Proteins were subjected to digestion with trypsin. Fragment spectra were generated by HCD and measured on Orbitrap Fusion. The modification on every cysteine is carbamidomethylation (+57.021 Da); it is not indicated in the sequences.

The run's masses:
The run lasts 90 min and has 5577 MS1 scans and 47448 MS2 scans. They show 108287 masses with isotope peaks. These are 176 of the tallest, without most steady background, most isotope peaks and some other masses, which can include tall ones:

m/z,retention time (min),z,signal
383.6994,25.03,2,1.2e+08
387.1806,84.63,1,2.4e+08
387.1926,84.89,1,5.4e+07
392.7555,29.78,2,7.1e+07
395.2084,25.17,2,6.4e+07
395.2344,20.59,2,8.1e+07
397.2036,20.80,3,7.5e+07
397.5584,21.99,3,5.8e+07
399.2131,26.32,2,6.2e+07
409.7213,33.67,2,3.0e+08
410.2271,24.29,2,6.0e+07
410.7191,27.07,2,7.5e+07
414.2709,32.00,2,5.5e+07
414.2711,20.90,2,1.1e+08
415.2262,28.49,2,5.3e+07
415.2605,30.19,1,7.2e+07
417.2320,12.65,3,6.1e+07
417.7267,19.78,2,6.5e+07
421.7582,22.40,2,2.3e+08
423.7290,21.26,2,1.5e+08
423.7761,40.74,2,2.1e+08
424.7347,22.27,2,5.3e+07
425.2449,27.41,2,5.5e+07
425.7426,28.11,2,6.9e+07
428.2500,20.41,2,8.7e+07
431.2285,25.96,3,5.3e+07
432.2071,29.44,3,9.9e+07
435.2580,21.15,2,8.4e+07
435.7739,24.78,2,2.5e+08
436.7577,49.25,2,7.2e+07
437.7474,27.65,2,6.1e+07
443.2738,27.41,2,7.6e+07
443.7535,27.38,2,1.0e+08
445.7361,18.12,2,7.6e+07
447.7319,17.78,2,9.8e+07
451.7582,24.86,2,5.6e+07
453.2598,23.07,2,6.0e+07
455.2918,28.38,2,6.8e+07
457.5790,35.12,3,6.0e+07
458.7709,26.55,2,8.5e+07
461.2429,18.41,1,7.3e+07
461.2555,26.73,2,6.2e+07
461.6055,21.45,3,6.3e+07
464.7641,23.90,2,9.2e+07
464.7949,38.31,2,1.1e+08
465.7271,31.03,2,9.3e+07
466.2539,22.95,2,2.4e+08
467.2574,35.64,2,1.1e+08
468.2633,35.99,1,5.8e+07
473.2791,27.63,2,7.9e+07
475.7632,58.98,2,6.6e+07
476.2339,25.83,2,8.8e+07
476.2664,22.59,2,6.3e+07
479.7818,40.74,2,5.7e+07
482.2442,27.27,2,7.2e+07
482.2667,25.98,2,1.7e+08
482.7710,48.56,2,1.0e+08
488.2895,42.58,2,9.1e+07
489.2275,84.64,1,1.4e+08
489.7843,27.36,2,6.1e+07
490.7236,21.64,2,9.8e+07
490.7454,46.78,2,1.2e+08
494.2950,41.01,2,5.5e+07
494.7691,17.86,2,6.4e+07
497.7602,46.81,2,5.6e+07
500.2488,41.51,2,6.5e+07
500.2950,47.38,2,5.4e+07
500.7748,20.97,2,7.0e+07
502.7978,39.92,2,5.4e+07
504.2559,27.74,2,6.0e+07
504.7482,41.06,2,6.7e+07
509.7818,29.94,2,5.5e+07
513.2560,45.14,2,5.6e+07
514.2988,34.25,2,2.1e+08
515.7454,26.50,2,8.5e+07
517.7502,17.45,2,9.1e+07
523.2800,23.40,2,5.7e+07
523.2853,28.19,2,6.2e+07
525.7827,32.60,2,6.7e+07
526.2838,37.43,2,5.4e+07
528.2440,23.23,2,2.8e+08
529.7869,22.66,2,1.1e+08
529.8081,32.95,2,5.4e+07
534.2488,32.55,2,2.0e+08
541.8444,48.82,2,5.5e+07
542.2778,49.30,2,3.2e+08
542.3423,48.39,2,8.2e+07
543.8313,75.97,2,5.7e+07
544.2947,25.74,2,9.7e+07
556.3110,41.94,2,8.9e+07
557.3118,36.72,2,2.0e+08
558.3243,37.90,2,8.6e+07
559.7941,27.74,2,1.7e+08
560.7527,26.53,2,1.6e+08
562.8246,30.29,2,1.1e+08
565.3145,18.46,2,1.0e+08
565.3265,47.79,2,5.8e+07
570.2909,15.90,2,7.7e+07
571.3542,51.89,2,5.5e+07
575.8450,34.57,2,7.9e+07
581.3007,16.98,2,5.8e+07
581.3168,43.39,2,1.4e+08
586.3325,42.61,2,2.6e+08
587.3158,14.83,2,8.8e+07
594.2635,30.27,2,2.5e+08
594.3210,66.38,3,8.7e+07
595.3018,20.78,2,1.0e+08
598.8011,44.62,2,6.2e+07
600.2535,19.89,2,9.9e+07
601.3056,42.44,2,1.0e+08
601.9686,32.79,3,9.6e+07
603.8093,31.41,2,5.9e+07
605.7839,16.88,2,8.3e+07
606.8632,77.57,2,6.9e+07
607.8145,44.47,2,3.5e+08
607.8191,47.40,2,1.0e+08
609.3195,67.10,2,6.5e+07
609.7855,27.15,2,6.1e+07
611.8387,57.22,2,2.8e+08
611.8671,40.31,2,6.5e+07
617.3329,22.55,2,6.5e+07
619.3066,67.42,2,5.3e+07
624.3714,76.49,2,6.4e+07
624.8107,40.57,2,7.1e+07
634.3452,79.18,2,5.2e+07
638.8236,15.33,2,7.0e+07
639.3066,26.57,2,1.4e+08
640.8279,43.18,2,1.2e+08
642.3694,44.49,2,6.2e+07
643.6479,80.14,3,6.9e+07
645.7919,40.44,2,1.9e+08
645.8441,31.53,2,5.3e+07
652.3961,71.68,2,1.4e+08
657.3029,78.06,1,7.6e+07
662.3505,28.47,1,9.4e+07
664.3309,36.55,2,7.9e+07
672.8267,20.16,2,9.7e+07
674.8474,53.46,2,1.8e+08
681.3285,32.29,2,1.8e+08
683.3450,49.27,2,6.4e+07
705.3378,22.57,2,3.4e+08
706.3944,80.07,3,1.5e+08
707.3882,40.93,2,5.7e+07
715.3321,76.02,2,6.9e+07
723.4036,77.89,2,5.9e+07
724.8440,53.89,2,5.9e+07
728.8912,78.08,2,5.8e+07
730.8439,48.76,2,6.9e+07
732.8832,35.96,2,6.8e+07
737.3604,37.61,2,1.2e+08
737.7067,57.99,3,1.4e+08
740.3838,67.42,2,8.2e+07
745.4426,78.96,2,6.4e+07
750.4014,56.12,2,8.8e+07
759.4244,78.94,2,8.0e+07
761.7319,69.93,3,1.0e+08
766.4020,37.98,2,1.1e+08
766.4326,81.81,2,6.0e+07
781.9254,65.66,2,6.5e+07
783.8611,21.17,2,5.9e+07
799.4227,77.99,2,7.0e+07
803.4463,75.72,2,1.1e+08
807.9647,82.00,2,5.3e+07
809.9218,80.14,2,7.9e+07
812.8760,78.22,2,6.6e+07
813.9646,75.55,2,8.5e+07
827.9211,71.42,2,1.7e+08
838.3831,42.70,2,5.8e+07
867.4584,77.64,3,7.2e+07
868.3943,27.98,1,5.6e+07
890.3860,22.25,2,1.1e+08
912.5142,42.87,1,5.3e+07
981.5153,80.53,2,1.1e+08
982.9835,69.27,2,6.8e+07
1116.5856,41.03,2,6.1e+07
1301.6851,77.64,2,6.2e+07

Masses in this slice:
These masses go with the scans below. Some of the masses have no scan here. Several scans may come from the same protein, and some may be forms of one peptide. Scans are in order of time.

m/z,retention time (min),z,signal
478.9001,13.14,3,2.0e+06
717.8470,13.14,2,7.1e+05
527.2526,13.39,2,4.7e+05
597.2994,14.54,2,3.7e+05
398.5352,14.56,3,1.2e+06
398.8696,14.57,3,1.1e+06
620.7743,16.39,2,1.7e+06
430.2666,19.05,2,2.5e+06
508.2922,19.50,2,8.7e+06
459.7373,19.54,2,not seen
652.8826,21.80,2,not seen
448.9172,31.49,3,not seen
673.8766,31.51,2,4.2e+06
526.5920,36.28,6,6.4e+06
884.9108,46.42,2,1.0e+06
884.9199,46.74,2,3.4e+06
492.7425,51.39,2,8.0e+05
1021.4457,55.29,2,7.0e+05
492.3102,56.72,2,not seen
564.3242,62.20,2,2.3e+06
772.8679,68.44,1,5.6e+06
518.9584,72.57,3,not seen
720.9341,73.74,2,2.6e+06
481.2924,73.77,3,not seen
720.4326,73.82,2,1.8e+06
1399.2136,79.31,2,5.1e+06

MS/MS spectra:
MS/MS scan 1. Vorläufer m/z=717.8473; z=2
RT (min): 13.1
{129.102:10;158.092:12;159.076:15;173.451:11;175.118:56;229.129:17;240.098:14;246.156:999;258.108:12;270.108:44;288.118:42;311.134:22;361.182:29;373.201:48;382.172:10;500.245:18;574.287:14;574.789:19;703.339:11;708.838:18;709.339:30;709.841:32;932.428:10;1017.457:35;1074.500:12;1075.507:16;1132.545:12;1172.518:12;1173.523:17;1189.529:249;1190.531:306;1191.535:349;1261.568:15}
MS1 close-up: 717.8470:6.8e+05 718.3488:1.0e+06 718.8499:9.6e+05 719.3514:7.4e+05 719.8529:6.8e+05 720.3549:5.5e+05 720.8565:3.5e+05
Peak labels: 175.118 y1, 246.156 y2, 361.182 y3, 373.201 y6(2+), 574.287 y10(2+), 159.076 b2, 288.118 b3, 1074.500 b10, 1189.529 b11, 158.092 y1-NH3, 229.129 y2-NH3, 1017.457 y9-NH3, 270.108 b3-H2O, 708.838 prec-H2O(2+), 500.245 int. DRVE, 574.789 y10(2+) 13C, 709.339 prec-H2O(2+) 13C, 709.841 prec-H2O(2+) 13C2, 1075.507 b10 13C, 1190.531 b11 13C, 1191.535 b11 13C2
Putative peptide: ASEISSDRVEDAR (prob. 0.99)

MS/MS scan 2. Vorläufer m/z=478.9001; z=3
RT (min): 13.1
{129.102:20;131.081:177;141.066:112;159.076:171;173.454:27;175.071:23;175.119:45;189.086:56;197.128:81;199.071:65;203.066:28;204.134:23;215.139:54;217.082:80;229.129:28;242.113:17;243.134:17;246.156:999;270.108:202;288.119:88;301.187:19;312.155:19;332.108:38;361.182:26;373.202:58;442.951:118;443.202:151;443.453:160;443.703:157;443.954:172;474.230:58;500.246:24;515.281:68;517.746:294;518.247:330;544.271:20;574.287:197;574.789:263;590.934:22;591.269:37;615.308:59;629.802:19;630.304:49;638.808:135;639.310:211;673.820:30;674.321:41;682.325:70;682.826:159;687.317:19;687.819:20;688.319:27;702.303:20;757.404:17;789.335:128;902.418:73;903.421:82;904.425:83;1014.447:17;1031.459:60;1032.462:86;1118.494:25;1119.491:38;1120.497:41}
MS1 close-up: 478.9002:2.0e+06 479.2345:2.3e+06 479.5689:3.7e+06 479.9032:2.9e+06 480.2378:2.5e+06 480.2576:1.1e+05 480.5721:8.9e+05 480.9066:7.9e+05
Same neutral mass as scan 1, at another charge and at about the same time. The peaks in common include that scan's b2, b3, y1, y2, y3, y6(2+) and y10(2+).
Peak labels: 175.119 y1, 246.156 y2, 361.182 y3, 373.202 y6(2+), 474.230 y8(2+), 517.746 y9(2+), 574.287 y10(2+), 638.808 y11(2+), 682.325 y12(2+), 159.076 b2, 288.119 b3, 229.129 y2-NH3, 629.802 y11-H2O(2+), 141.066 b2-H2O, 270.108 b3-H2O, 131.081 a2, 175.071 int. SS, 189.086 int. SE-CO, 199.071 int. SE-H2O, 203.066 int. SD, 215.139 int. EI-CO, 217.082 int. SE, 243.134 int. EI, 500.246 int. DRVE, 518.247 y9(2+) 13C, 574.789 y10(2+) 13C, 639.310 y11(2+) 13C
Putative peptide: ASEISSDRVEDAR (prob. 0.99)

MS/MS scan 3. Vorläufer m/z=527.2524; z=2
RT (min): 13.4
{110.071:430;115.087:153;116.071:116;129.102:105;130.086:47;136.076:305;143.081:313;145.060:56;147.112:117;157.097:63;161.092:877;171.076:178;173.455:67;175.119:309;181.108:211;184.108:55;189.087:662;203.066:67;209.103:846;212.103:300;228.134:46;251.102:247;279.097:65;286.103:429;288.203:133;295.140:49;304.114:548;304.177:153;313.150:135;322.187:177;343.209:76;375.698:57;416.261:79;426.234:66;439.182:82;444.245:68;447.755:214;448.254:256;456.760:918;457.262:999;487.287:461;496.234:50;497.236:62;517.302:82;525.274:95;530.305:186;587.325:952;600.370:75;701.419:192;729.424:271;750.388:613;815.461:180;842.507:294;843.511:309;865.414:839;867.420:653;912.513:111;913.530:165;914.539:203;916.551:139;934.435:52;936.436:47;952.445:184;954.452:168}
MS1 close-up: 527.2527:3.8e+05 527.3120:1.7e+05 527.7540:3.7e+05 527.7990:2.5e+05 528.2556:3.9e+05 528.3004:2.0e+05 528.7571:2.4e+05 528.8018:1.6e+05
Peak labels: 175.119 y1, 288.203 y2, 416.261 y3, 530.305 y4, 587.325 y5, 750.388 y6, 375.698 y6(2+), 865.414 y7, 952.445 y8, 189.087 b2, 304.114 b3, 934.435 y8-H2O, 171.076 b2-H2O, 286.103 b3-H2O, 161.092 a2, 136.076 immonium Y
Putative peptide: TSDYGNQLR (prob. 0.99)
Another precursor seems to contribute: AAPNTIPTAAK (2+), giving 143.081 b2, 147.112 y1, 487.287 y5, 600.370 y6, 701.419 y7, 815.461 y8, 912.513 y9

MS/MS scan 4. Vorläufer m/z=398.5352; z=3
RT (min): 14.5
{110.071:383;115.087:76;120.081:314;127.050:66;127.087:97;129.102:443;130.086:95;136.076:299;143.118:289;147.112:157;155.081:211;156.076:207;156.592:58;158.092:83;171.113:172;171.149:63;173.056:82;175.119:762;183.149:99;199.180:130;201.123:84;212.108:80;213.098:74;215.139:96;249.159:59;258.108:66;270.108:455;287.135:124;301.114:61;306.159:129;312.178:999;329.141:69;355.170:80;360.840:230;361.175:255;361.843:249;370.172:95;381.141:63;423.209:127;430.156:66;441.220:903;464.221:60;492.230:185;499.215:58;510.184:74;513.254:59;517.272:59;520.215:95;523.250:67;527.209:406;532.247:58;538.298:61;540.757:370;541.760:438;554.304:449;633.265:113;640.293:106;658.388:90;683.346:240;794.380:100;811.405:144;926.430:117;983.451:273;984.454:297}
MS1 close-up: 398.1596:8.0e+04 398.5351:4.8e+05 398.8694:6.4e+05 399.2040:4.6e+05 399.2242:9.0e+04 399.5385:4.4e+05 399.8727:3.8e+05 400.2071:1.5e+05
Peak labels: 175.119 y1, 312.178 y2, 156.592 y2(2+), 441.220 y3, 554.304 y4, 683.346 y5, 811.405 y6, 926.430 y7, 983.451 y8, 492.230 y8(2+), 540.757 y9(2+), 360.840 y9(3+), 640.293 b6, 158.092 y1-NH3, 423.209 y3-H2O, 212.108 y3-H2O(2+), 794.380 y6-NH3, 532.247 y9-NH3(2+), 183.149 a2, 127.087 int. PG-CO, 155.081 int. PG, 173.056 int. GD, 258.108 int. QE, 270.108 int. PGD, 301.114 int. GDQ, 430.156 int. GDQE, 527.209 int. PGDQE, 110.071 immonium H, 361.175 y9(3+) 13C, 984.454 y8 13C
Putative peptide: IPGDQEIEHR (prob. 0.99)

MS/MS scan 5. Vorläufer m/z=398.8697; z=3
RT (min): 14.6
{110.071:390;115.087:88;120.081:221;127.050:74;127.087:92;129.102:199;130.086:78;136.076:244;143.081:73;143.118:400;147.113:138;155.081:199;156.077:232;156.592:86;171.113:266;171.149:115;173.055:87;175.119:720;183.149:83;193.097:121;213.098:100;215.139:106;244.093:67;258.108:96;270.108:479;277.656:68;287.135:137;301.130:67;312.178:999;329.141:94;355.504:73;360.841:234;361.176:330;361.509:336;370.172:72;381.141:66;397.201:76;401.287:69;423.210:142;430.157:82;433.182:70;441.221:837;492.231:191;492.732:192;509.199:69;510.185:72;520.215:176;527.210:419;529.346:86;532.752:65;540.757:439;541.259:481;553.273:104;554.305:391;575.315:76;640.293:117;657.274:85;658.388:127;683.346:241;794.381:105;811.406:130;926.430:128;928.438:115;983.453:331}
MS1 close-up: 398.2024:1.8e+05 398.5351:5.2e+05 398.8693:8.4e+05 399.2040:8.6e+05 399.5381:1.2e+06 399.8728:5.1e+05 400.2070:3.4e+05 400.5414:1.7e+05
Peak labels: 175.119 y1, 312.178 y2, 156.592 y2(2+), 441.221 y3, 554.305 y4, 277.656 y4(2+), 683.346 y5, 811.406 y6, 926.430 y7, 983.453 y8, 492.231 y8(2+), 540.757 y9(2+), 360.841 y9(3+), 640.293 b6, 423.210 y3-H2O, 794.381 y6-NH3, 397.201 y6-H2O(2+), 183.149 a2, 127.087 int. PG-CO, 155.081 int. PG, 173.055 int. GD, 244.093 int. DQ, 258.108 int. QE, 270.108 int. PGD, 430.157 int. GDQE, 527.210 int. PGDQE, 110.071 immonium H, 361.176 y9(3+) 13C, 361.509 y9(3+) 13C2, 492.732 y8(2+) 13C, 541.259 y9(2+) 13C
Putative peptide: IPGDQEIEHR picked at isotope +1 (prob. 0.99)

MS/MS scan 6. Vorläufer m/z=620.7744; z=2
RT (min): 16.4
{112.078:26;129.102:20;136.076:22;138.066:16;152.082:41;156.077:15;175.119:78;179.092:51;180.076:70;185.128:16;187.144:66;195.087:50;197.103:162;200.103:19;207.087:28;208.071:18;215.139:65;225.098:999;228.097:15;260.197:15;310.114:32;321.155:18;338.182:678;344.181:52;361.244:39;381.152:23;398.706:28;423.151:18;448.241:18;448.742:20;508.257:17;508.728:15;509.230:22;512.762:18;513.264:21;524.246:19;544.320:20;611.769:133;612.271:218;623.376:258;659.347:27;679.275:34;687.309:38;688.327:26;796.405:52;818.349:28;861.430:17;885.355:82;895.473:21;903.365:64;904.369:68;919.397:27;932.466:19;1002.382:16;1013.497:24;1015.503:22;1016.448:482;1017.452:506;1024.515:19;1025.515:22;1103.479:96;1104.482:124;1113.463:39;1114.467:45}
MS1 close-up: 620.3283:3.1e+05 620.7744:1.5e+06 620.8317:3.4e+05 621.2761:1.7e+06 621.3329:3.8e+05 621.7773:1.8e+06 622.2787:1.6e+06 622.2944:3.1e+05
Peak labels: 175.119 y1, 338.182 y2, 524.246 y4, 687.309 y5, 818.349 y6, 919.397 y7, 1016.448 y8, 508.728 y8(2+), 1103.479 y9, 225.098 b2, 903.365 b8, 321.155 y2-NH3, 207.087 b2-H2O, 885.355 b8-H2O, 197.103 a2, 611.769 prec-H2O(2+), 679.275 int. PTMYAD, 136.076 immonium Y, 904.369 b8 13C, 1017.452 y8 13C, 1104.482 y9 13C
Putative peptide: HSPTMYADYR (prob. 0.99)

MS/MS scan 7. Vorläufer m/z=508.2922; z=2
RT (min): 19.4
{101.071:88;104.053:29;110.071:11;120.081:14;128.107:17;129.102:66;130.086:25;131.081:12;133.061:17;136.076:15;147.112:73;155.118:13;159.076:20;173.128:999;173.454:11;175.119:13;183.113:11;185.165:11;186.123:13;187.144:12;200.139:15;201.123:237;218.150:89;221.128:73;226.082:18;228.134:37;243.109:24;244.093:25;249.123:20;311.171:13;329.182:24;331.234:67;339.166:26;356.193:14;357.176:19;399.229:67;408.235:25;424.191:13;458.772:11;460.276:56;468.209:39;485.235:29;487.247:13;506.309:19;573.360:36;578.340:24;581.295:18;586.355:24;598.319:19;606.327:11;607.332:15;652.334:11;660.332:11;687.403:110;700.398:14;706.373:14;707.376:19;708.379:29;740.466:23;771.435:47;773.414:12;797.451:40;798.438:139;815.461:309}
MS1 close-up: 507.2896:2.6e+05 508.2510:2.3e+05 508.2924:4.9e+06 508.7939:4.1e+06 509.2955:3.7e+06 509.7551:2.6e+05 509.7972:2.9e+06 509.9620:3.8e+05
Peak labels: 147.112 y1, 331.234 y3, 460.276 y4, 573.360 y5, 687.403 y6, 815.461 y7, 408.235 y7(2+), 201.123 b2, 329.182 b3, 129.102 y1-H2O, 130.086 y1-NH3, 797.451 y7-H2O, 798.438 y7-NH3, 399.229 y7-H2O(2+), 183.113 b2-H2O, 311.171 b3-H2O, 173.128 a2, 200.139 int. NL-CO, 228.134 int. NL, 243.109 int. QN, 339.166 int. NLE-H2O, 356.193 int. QNL, 357.176 int. NLE, 485.235 int. QNLE, 101.071 immonium Q
Putative peptide: LSQNLEALK (prob. 0.75)

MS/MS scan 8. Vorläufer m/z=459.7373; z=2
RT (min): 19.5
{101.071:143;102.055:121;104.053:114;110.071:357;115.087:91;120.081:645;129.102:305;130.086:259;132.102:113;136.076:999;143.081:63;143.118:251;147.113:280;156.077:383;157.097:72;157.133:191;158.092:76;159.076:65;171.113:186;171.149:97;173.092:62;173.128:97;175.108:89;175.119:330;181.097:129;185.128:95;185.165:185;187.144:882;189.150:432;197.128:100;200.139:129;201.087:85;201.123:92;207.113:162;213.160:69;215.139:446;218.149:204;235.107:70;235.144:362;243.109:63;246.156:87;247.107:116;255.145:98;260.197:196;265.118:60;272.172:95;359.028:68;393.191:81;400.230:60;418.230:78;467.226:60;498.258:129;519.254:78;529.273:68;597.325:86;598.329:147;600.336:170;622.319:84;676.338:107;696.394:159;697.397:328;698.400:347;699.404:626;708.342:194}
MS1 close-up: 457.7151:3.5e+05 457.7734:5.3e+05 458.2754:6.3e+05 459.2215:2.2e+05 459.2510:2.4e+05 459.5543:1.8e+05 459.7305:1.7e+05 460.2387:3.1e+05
Peak labels: 175.119 y1, 272.172 y2, 400.230 y3, 529.273 y4, 676.338 y5, 158.092 y1-NH3, 255.145 y2-NH3, 102.055 a1, 215.139 a2, 101.071 immonium Q, 120.081 immonium F
Putative peptide: EIFEQPR (prob. 0.99)

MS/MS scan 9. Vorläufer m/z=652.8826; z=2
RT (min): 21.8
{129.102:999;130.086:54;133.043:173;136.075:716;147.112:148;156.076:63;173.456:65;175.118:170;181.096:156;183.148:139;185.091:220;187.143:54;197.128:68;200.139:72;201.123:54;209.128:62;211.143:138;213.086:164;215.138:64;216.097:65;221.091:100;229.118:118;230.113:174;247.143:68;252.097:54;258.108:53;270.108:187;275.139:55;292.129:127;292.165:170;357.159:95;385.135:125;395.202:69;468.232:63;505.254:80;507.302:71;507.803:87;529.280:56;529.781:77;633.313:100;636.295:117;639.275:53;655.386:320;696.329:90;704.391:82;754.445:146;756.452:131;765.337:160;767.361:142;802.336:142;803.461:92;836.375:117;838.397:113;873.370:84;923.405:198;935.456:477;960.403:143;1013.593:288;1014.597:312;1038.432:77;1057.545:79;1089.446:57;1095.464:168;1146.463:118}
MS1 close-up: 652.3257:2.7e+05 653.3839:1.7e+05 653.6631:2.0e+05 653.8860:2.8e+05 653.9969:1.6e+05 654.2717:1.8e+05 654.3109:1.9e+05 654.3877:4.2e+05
Peak labels: 147.112 y1, 704.391 y7, 803.461 y8, 1013.593 y10, 507.302 y10(2+), 292.165 b2, 129.102 y1-H2O, 130.086 y1-NH3, 275.139 b2-NH3, 136.075 immonium Y, 507.803 y10(2+) 13C, 1014.597 y10 13C
Putative peptide: YKPLVATNAISK (prob. 0.90)

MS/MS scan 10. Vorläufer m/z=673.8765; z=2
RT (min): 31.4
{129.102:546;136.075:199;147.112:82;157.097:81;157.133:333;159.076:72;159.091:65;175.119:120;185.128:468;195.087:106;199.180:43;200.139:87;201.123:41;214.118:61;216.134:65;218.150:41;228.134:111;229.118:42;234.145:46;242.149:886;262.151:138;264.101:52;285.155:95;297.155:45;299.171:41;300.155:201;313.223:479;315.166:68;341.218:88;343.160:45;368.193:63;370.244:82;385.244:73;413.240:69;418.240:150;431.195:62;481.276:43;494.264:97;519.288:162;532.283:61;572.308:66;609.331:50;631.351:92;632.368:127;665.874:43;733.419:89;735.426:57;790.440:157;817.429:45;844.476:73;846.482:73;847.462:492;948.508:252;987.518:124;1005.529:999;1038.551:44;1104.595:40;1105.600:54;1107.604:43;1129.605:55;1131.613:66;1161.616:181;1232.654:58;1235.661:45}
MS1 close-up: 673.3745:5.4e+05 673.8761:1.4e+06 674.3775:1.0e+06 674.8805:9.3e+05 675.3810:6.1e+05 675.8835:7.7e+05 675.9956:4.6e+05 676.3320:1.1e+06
Peak labels: 147.112 y1, 218.150 y2, 844.476 y8, 1129.605 y11, 216.134 b2, 129.102 y1-H2O, 200.139 y2-H2O, 201.123 y2-NH3, 313.223 y3-H2O
Putative peptide: SKDAVSPLTDLAK picked at isotope +2 (prob. 0.35); else KNAAALAQTLM[Oxidation]AK (prob. 0.15)
More than one peptide fits the precursor and some of the fragments.

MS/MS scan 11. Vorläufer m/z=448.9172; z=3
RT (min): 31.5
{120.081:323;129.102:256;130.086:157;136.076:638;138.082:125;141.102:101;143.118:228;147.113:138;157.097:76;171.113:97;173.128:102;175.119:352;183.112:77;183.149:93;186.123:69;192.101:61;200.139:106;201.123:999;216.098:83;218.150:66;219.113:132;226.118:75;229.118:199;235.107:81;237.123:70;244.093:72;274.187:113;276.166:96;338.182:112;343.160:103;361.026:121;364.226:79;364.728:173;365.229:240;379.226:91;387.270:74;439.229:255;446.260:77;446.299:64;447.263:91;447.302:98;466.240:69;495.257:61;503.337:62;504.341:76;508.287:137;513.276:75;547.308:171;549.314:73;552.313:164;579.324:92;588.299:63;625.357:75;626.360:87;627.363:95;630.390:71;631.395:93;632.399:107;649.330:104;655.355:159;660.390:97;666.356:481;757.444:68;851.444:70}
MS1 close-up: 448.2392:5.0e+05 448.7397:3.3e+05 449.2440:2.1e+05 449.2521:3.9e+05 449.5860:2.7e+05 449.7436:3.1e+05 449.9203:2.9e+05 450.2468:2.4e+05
Peak labels: 147.113 y1, 218.150 y2, 446.260 y4, 547.308 y5, 660.390 y6, 757.444 y7, 379.226 y7(2+), 588.299 b6, 129.102 y1-H2O, 130.086 y1-NH3, 200.139 y2-H2O, 201.123 y2-NH3
Putative peptide: SKDAVSPLTDLAK (prob. 0.99)

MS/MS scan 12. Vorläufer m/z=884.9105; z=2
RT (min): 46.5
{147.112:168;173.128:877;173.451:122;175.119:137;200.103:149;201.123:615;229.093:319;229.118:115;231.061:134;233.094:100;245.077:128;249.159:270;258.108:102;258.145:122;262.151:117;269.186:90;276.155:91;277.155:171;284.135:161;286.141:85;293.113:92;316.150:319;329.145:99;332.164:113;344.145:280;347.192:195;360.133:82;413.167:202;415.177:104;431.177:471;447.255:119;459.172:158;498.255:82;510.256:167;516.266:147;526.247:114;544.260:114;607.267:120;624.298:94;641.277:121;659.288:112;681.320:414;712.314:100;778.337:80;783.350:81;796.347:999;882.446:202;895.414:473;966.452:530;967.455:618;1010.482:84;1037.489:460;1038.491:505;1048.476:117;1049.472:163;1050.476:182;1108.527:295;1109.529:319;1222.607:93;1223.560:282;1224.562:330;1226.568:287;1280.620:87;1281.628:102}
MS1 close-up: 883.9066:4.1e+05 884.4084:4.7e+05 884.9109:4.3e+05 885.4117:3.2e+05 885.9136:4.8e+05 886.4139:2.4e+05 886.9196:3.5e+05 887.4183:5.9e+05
Peak labels: 147.112 y1, 276.155 y2, 347.192 y3, 510.256 y4, 624.298 y5, 681.320 y6, 796.347 y7, 895.414 y8, 966.452 y9, 1037.489 y10, 1108.527 y11, 1223.560 y12, 201.123 b2, 316.150 b3, 431.177 b4, 544.260 b5, 659.288 b6, 258.145 y2-H2O, 607.267 y5-NH3, 778.337 y7-H2O, 413.167 b4-H2O, 526.247 b5-H2O, 641.277 b6-H2O, 712.314 b7-H2O, 783.350 b8-H2O, 173.128 a2, 516.266 a5, 229.118 int. LD, 231.061 int. DD, 258.108 int. DAA, 286.141 int. AVN[Deamidated], 329.145 int. DAAA, 344.145 int. LDD, 459.172 int. DDLD, 967.455 y9 13C, 1038.491 y10 13C, 1109.529 y11 13C, 1224.562 y12 13C
Putative peptide: SLDDLDAAAVN[Deamidated]GNYAEK picked at isotope +2 (prob. 0.90)

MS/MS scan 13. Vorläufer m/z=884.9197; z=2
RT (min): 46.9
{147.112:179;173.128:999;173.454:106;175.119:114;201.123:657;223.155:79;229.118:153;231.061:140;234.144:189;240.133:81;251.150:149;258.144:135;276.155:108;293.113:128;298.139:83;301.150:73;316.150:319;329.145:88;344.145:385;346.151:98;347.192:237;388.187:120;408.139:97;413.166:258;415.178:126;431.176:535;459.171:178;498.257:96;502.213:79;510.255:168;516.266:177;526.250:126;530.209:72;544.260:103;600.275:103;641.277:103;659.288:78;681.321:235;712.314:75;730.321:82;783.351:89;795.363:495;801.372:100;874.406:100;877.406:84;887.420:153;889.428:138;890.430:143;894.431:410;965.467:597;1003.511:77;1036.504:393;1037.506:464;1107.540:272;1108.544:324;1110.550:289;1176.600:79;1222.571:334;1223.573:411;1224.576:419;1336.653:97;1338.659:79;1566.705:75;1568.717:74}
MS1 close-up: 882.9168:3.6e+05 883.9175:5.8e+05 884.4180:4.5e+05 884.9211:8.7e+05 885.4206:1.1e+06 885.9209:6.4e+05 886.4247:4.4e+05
Peak labels: 147.112 y1, 276.155 y2, 347.192 y3, 510.255 y4, 681.321 y6, 795.363 y7, 894.431 y8, 965.467 y9, 1036.504 y10, 1107.540 y11, 1222.571 y12, 783.351 y15(2+), 201.123 b2, 316.150 b3, 431.176 b4, 544.260 b5, 659.288 b6, 730.321 b7, 258.144 y2-H2O, 877.406 y8-NH3, 298.139 b3-H2O, 413.166 b4-H2O, 526.250 b5-H2O, 641.277 b6-H2O, 712.314 b7-H2O, 173.128 a2, 516.266 a5, 874.406 prec-H2O(2+), 229.118 int. LD, 231.061 int. DD, 329.145 int. DAAA, 344.145 int. LDD, 459.171 int. DDLD, 1037.506 y10 13C, 1108.544 y11 13C, 1223.573 y12 13C, 1224.576 y12 13C2
Putative peptide: SLDDLDAAAVNGNYAEK picked at isotope +3 (prob. 0.99)

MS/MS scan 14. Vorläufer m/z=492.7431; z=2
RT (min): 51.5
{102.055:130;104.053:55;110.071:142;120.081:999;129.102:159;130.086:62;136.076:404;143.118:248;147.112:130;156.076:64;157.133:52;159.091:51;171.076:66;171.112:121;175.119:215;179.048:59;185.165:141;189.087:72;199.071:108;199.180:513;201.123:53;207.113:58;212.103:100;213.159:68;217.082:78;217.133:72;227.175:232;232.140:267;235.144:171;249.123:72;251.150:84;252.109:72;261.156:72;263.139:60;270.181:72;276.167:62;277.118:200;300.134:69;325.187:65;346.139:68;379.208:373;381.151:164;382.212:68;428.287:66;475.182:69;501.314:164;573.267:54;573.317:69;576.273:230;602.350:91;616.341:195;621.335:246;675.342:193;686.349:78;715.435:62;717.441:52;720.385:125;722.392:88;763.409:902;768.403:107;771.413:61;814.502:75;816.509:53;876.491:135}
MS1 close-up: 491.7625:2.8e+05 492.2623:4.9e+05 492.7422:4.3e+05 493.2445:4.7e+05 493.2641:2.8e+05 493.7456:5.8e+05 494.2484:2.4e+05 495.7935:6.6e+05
Peak labels: 175.119 y1, 232.140 y2, 379.208 y3, 621.335 y5, 768.403 y6, 217.082 b2, 199.071 b2-H2O, 346.139 b3-H2O, 475.182 b4-H2O, 102.055 a1, 189.087 a2, 120.081 immonium F
Putative peptide: ESFELFGR (prob. 0.99)

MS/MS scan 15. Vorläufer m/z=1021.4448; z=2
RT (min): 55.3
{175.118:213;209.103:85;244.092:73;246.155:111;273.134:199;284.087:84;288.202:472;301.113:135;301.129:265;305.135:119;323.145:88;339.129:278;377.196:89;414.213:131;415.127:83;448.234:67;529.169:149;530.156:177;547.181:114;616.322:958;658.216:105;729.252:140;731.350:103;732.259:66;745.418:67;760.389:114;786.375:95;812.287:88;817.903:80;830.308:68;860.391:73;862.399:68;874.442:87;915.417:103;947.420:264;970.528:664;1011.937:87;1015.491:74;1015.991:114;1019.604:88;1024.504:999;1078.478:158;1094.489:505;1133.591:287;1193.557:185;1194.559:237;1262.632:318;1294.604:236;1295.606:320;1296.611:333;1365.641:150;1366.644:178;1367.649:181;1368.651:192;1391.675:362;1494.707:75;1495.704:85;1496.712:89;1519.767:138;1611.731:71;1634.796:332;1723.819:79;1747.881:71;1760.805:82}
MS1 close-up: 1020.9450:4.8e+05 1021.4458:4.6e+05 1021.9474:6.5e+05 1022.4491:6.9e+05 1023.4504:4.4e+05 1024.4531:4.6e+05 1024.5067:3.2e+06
Peak labels: 175.118 y1, 246.155 y2, 377.196 y3, 448.234 y4, 616.322 y6, 731.350 y7, 860.391 y8, 947.420 y9, 1094.489 y10, 1193.557 y11, 1294.604 y12, 1365.641 y13, 301.113 b3, 547.181 b5, 284.087 b3-NH3, 415.127 b4-NH3, 529.169 b5-H2O, 530.156 b5-NH3, 658.216 b6-NH3, 729.252 b7-NH3, 1194.559 y11 13C, 1295.606 y12 13C, 1296.611 y12 13C2, 1366.644 y13 13C, 1367.649 y13 13C2, 1368.651 y13 13C3
Putative peptide: QGDMDQATVFSEDPAAMAR picked at isotope +2 (prob. 0.99)

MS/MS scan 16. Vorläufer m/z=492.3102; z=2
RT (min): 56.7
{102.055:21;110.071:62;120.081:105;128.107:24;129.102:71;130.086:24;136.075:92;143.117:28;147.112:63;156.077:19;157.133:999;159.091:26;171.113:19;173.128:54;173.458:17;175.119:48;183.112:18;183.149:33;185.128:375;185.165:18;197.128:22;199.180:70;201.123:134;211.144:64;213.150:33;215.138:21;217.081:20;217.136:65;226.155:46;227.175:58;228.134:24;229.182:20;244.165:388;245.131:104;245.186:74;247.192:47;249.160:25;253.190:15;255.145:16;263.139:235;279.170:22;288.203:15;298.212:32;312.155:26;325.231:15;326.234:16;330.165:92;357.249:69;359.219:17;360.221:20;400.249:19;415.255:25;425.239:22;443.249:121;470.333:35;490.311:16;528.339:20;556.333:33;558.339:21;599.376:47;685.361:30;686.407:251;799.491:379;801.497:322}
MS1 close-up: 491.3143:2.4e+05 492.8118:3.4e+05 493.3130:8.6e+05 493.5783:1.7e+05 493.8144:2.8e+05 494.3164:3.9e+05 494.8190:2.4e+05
Peak labels: 147.112 y1, 244.165 y2, 357.249 y3, 470.333 y4, 599.376 y5, 686.407 y6, 799.491 y7, 400.249 y7(2+), 185.128 b2, 298.212 b3, 129.102 y1-H2O, 130.086 y1-NH3, 226.155 y2-H2O, 157.133 a2, 173.128 int. LS-CO, 183.112 int. LS-H2O, 183.149 int. LP-CO, 199.180 int. IL-CO, 201.123 int. LS, 211.144 int. LP, 217.081 int. SE, 227.175 int. IL, 312.155 int. LSE-H2O, 330.165 int. LSE, 443.249 int. ILSE, 102.055 immonium E
Putative peptide: AILSEILPK (prob. 0.99)

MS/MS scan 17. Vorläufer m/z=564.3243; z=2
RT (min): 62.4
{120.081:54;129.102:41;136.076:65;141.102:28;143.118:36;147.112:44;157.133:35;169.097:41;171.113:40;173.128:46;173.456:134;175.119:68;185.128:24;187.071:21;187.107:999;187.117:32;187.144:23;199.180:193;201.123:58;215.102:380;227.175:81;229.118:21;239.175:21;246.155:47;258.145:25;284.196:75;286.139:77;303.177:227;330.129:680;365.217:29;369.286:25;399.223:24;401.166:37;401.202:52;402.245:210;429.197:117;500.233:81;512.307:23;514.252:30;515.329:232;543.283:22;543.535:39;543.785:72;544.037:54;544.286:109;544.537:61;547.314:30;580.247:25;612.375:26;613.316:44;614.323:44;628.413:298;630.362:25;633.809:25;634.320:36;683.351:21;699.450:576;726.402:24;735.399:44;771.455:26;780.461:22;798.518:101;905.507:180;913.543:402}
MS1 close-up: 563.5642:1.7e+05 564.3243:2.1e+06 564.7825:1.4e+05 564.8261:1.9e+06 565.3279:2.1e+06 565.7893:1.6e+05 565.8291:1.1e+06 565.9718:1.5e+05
Peak labels: no ion series assigned
Putative peptide: unidentified

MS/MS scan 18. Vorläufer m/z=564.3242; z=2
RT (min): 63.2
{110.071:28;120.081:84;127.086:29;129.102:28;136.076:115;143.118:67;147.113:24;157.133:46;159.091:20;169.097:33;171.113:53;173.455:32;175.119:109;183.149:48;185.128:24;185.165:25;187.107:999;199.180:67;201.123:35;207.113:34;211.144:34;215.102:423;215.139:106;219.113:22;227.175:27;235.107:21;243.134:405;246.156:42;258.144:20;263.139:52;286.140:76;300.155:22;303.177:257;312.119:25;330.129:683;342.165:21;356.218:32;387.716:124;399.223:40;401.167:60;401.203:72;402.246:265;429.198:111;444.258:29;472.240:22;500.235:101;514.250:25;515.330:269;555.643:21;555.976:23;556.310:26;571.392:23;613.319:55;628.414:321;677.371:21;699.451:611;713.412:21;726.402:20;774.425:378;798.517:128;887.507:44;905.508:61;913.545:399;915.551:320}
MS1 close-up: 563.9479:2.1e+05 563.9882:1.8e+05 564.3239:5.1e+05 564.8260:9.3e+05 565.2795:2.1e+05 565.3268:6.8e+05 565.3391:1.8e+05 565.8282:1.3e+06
Peak labels: no ion series assigned
Putative peptide: not identified

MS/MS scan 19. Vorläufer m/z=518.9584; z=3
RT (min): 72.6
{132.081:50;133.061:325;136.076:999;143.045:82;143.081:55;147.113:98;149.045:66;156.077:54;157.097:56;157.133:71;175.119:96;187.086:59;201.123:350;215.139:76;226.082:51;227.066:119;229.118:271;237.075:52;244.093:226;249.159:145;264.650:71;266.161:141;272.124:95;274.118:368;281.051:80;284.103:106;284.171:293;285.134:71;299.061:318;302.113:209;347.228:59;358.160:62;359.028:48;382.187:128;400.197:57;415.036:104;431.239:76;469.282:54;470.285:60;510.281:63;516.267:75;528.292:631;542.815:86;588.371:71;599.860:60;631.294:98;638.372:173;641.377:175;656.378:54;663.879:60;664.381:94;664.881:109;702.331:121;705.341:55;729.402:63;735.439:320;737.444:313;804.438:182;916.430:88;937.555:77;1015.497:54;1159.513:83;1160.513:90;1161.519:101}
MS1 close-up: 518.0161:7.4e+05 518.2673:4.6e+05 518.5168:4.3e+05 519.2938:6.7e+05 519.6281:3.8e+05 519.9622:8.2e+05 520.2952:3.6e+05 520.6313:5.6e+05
Peak labels: 175.119 y1, 638.372 y5, 737.444 y6, 937.555 y8, 469.282 y8(2+), 542.815 y9(2+), 663.879 y11(2+), 229.118 b2, 358.160 b3, 705.341 b6, 201.123 a2, 664.381 y11(2+) 13C, 664.881 y11(2+) 13C2
Putative peptide: VEELFSLVHQVVR (prob. 0.99)

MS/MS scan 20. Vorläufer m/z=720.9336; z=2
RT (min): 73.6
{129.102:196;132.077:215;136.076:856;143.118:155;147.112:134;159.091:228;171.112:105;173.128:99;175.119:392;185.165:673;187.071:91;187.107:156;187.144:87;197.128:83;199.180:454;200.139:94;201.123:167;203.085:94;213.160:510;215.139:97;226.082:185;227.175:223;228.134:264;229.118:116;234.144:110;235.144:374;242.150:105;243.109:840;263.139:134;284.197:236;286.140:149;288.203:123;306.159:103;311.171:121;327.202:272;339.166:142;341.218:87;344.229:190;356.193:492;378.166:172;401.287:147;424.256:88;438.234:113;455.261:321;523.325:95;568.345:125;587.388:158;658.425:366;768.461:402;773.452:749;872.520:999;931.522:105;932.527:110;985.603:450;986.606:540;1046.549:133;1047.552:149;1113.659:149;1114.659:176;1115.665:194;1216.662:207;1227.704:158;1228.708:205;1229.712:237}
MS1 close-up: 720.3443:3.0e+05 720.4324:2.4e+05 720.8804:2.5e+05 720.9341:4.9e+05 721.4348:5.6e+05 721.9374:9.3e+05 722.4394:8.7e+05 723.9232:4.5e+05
Peak labels: 175.119 y1, 288.203 y2, 401.287 y3, 587.388 y5, 658.425 y6, 773.452 y7, 872.520 y8, 985.603 y9, 1113.659 y10, 1227.704 y11, 213.160 b2, 327.202 b3, 455.261 b4, 568.345 b5, 438.234 b4-NH3, 185.165 a2, 286.140 int. VDA, 341.218 int. QLV, 356.193 int. LNQ, 986.606 y9 13C, 1114.659 y10 13C, 1115.665 y10 13C2, 1228.708 y11 13C, 1229.712 y11 13C2
Putative peptide: VLNQLVDASVLLR picked at isotope +1 (prob. 0.99)

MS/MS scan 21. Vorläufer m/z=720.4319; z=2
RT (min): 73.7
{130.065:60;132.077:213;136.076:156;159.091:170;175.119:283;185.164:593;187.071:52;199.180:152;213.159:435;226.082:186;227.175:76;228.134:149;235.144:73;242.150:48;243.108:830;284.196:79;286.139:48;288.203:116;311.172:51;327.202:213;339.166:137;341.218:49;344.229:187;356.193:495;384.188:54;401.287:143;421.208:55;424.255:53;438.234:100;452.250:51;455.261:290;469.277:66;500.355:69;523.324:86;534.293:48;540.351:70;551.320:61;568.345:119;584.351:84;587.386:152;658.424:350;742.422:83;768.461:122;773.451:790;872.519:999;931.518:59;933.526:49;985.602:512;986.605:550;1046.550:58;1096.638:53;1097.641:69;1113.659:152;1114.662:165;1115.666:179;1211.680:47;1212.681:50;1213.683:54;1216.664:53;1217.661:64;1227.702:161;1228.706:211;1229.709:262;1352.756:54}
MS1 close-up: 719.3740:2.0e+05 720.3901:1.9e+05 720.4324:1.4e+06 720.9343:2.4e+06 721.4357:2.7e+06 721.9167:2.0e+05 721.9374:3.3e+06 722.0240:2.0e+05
Peak labels: 175.119 y1, 288.203 y2, 401.287 y3, 500.355 y4, 587.386 y5, 658.424 y6, 773.451 y7, 872.519 y8, 985.602 y9, 1113.659 y10, 1227.702 y11, 213.159 b2, 327.202 b3, 455.261 b4, 568.345 b5, 1096.638 y10-NH3, 438.234 b4-NH3, 551.320 b5-NH3, 185.164 a2, 540.351 a5, 187.071 int. DA, 199.180 int. LL-CO, 227.175 int. LL, 228.134 int. LN, 242.150 int. QL, 243.108 int. NQ, 286.139 int. VDA, 341.218 int. QLV, 356.193 int. LNQ, 469.277 int. LNQL, 986.605 y9 13C, 1097.641 y10-NH3 13C, 1114.662 y10 13C, 1115.666 y10 13C2, 1228.706 y11 13C, 1229.709 y11 13C2
Putative peptide: VLNQLVDASVLLR (prob. 0.99)

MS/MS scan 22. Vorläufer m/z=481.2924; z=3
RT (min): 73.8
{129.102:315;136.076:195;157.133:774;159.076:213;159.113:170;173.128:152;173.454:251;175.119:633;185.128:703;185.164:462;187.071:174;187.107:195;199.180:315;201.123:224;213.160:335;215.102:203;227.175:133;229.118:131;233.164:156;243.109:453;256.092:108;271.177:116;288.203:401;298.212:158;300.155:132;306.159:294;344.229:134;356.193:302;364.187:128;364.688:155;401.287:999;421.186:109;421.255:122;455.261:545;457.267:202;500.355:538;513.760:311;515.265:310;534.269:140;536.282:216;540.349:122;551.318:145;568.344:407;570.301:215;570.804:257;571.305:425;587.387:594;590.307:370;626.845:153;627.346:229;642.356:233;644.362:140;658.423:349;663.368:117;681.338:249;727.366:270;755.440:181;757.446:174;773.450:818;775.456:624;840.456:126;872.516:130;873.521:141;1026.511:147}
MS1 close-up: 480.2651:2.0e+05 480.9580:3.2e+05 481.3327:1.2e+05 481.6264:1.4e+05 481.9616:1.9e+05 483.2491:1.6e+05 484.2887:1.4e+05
Peak labels: 175.119 y1, 288.203 y2, 401.287 y3, 500.355 y4, 587.387 y5, 658.423 y6, 773.450 y7, 872.516 y8, 213.160 b2, 455.261 b4, 568.344 b5, 271.177 y2-NH3, 755.440 y7-H2O, 551.318 b5-NH3, 185.164 a2, 540.349 a5, 356.193 int. LNQ, 873.521 y8 13C
Putative peptide: VLNQLVDASVLLR picked at isotope +2 (prob. 0.99)

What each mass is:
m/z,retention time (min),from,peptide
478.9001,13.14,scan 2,ASEISSDRVEDAR
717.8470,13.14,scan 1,ASEISSDRVEDAR
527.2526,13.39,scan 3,TSDYGNQLR
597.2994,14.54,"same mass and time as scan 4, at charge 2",IPGDQEIEHR
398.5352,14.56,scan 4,IPGDQEIEHR
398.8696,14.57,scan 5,IPGDQEIEHR picked at isotope +1
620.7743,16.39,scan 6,HSPTMYADYR
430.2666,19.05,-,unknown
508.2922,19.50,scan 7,LSQNLEALK (uncertain)
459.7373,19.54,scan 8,EIFEQPR
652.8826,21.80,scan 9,YKPLVATNAISK
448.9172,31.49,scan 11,SKDAVSPLTDLAK
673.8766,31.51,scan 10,SKDAVSPLTDLAK picked at isotope +2 (only a guess)
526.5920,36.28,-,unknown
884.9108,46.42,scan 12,SLDDLDAAAVN[Deamidated]GNYAEK picked at isotope +2
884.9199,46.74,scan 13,SLDDLDAAAVNGNYAEK picked at isotope +3
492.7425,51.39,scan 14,ESFELFGR
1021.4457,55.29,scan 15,QGDMDQATVFSEDPAAMAR picked at isotope +2
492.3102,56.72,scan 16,AILSEILPK
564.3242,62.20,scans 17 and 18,unknown
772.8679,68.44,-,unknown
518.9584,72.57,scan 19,VEELFSLVHQVVR
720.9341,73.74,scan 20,VLNQLVDASVLLR picked at isotope +1
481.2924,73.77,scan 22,VLNQLVDASVLLR picked at isotope +2
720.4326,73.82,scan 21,VLNQLVDASVLLR
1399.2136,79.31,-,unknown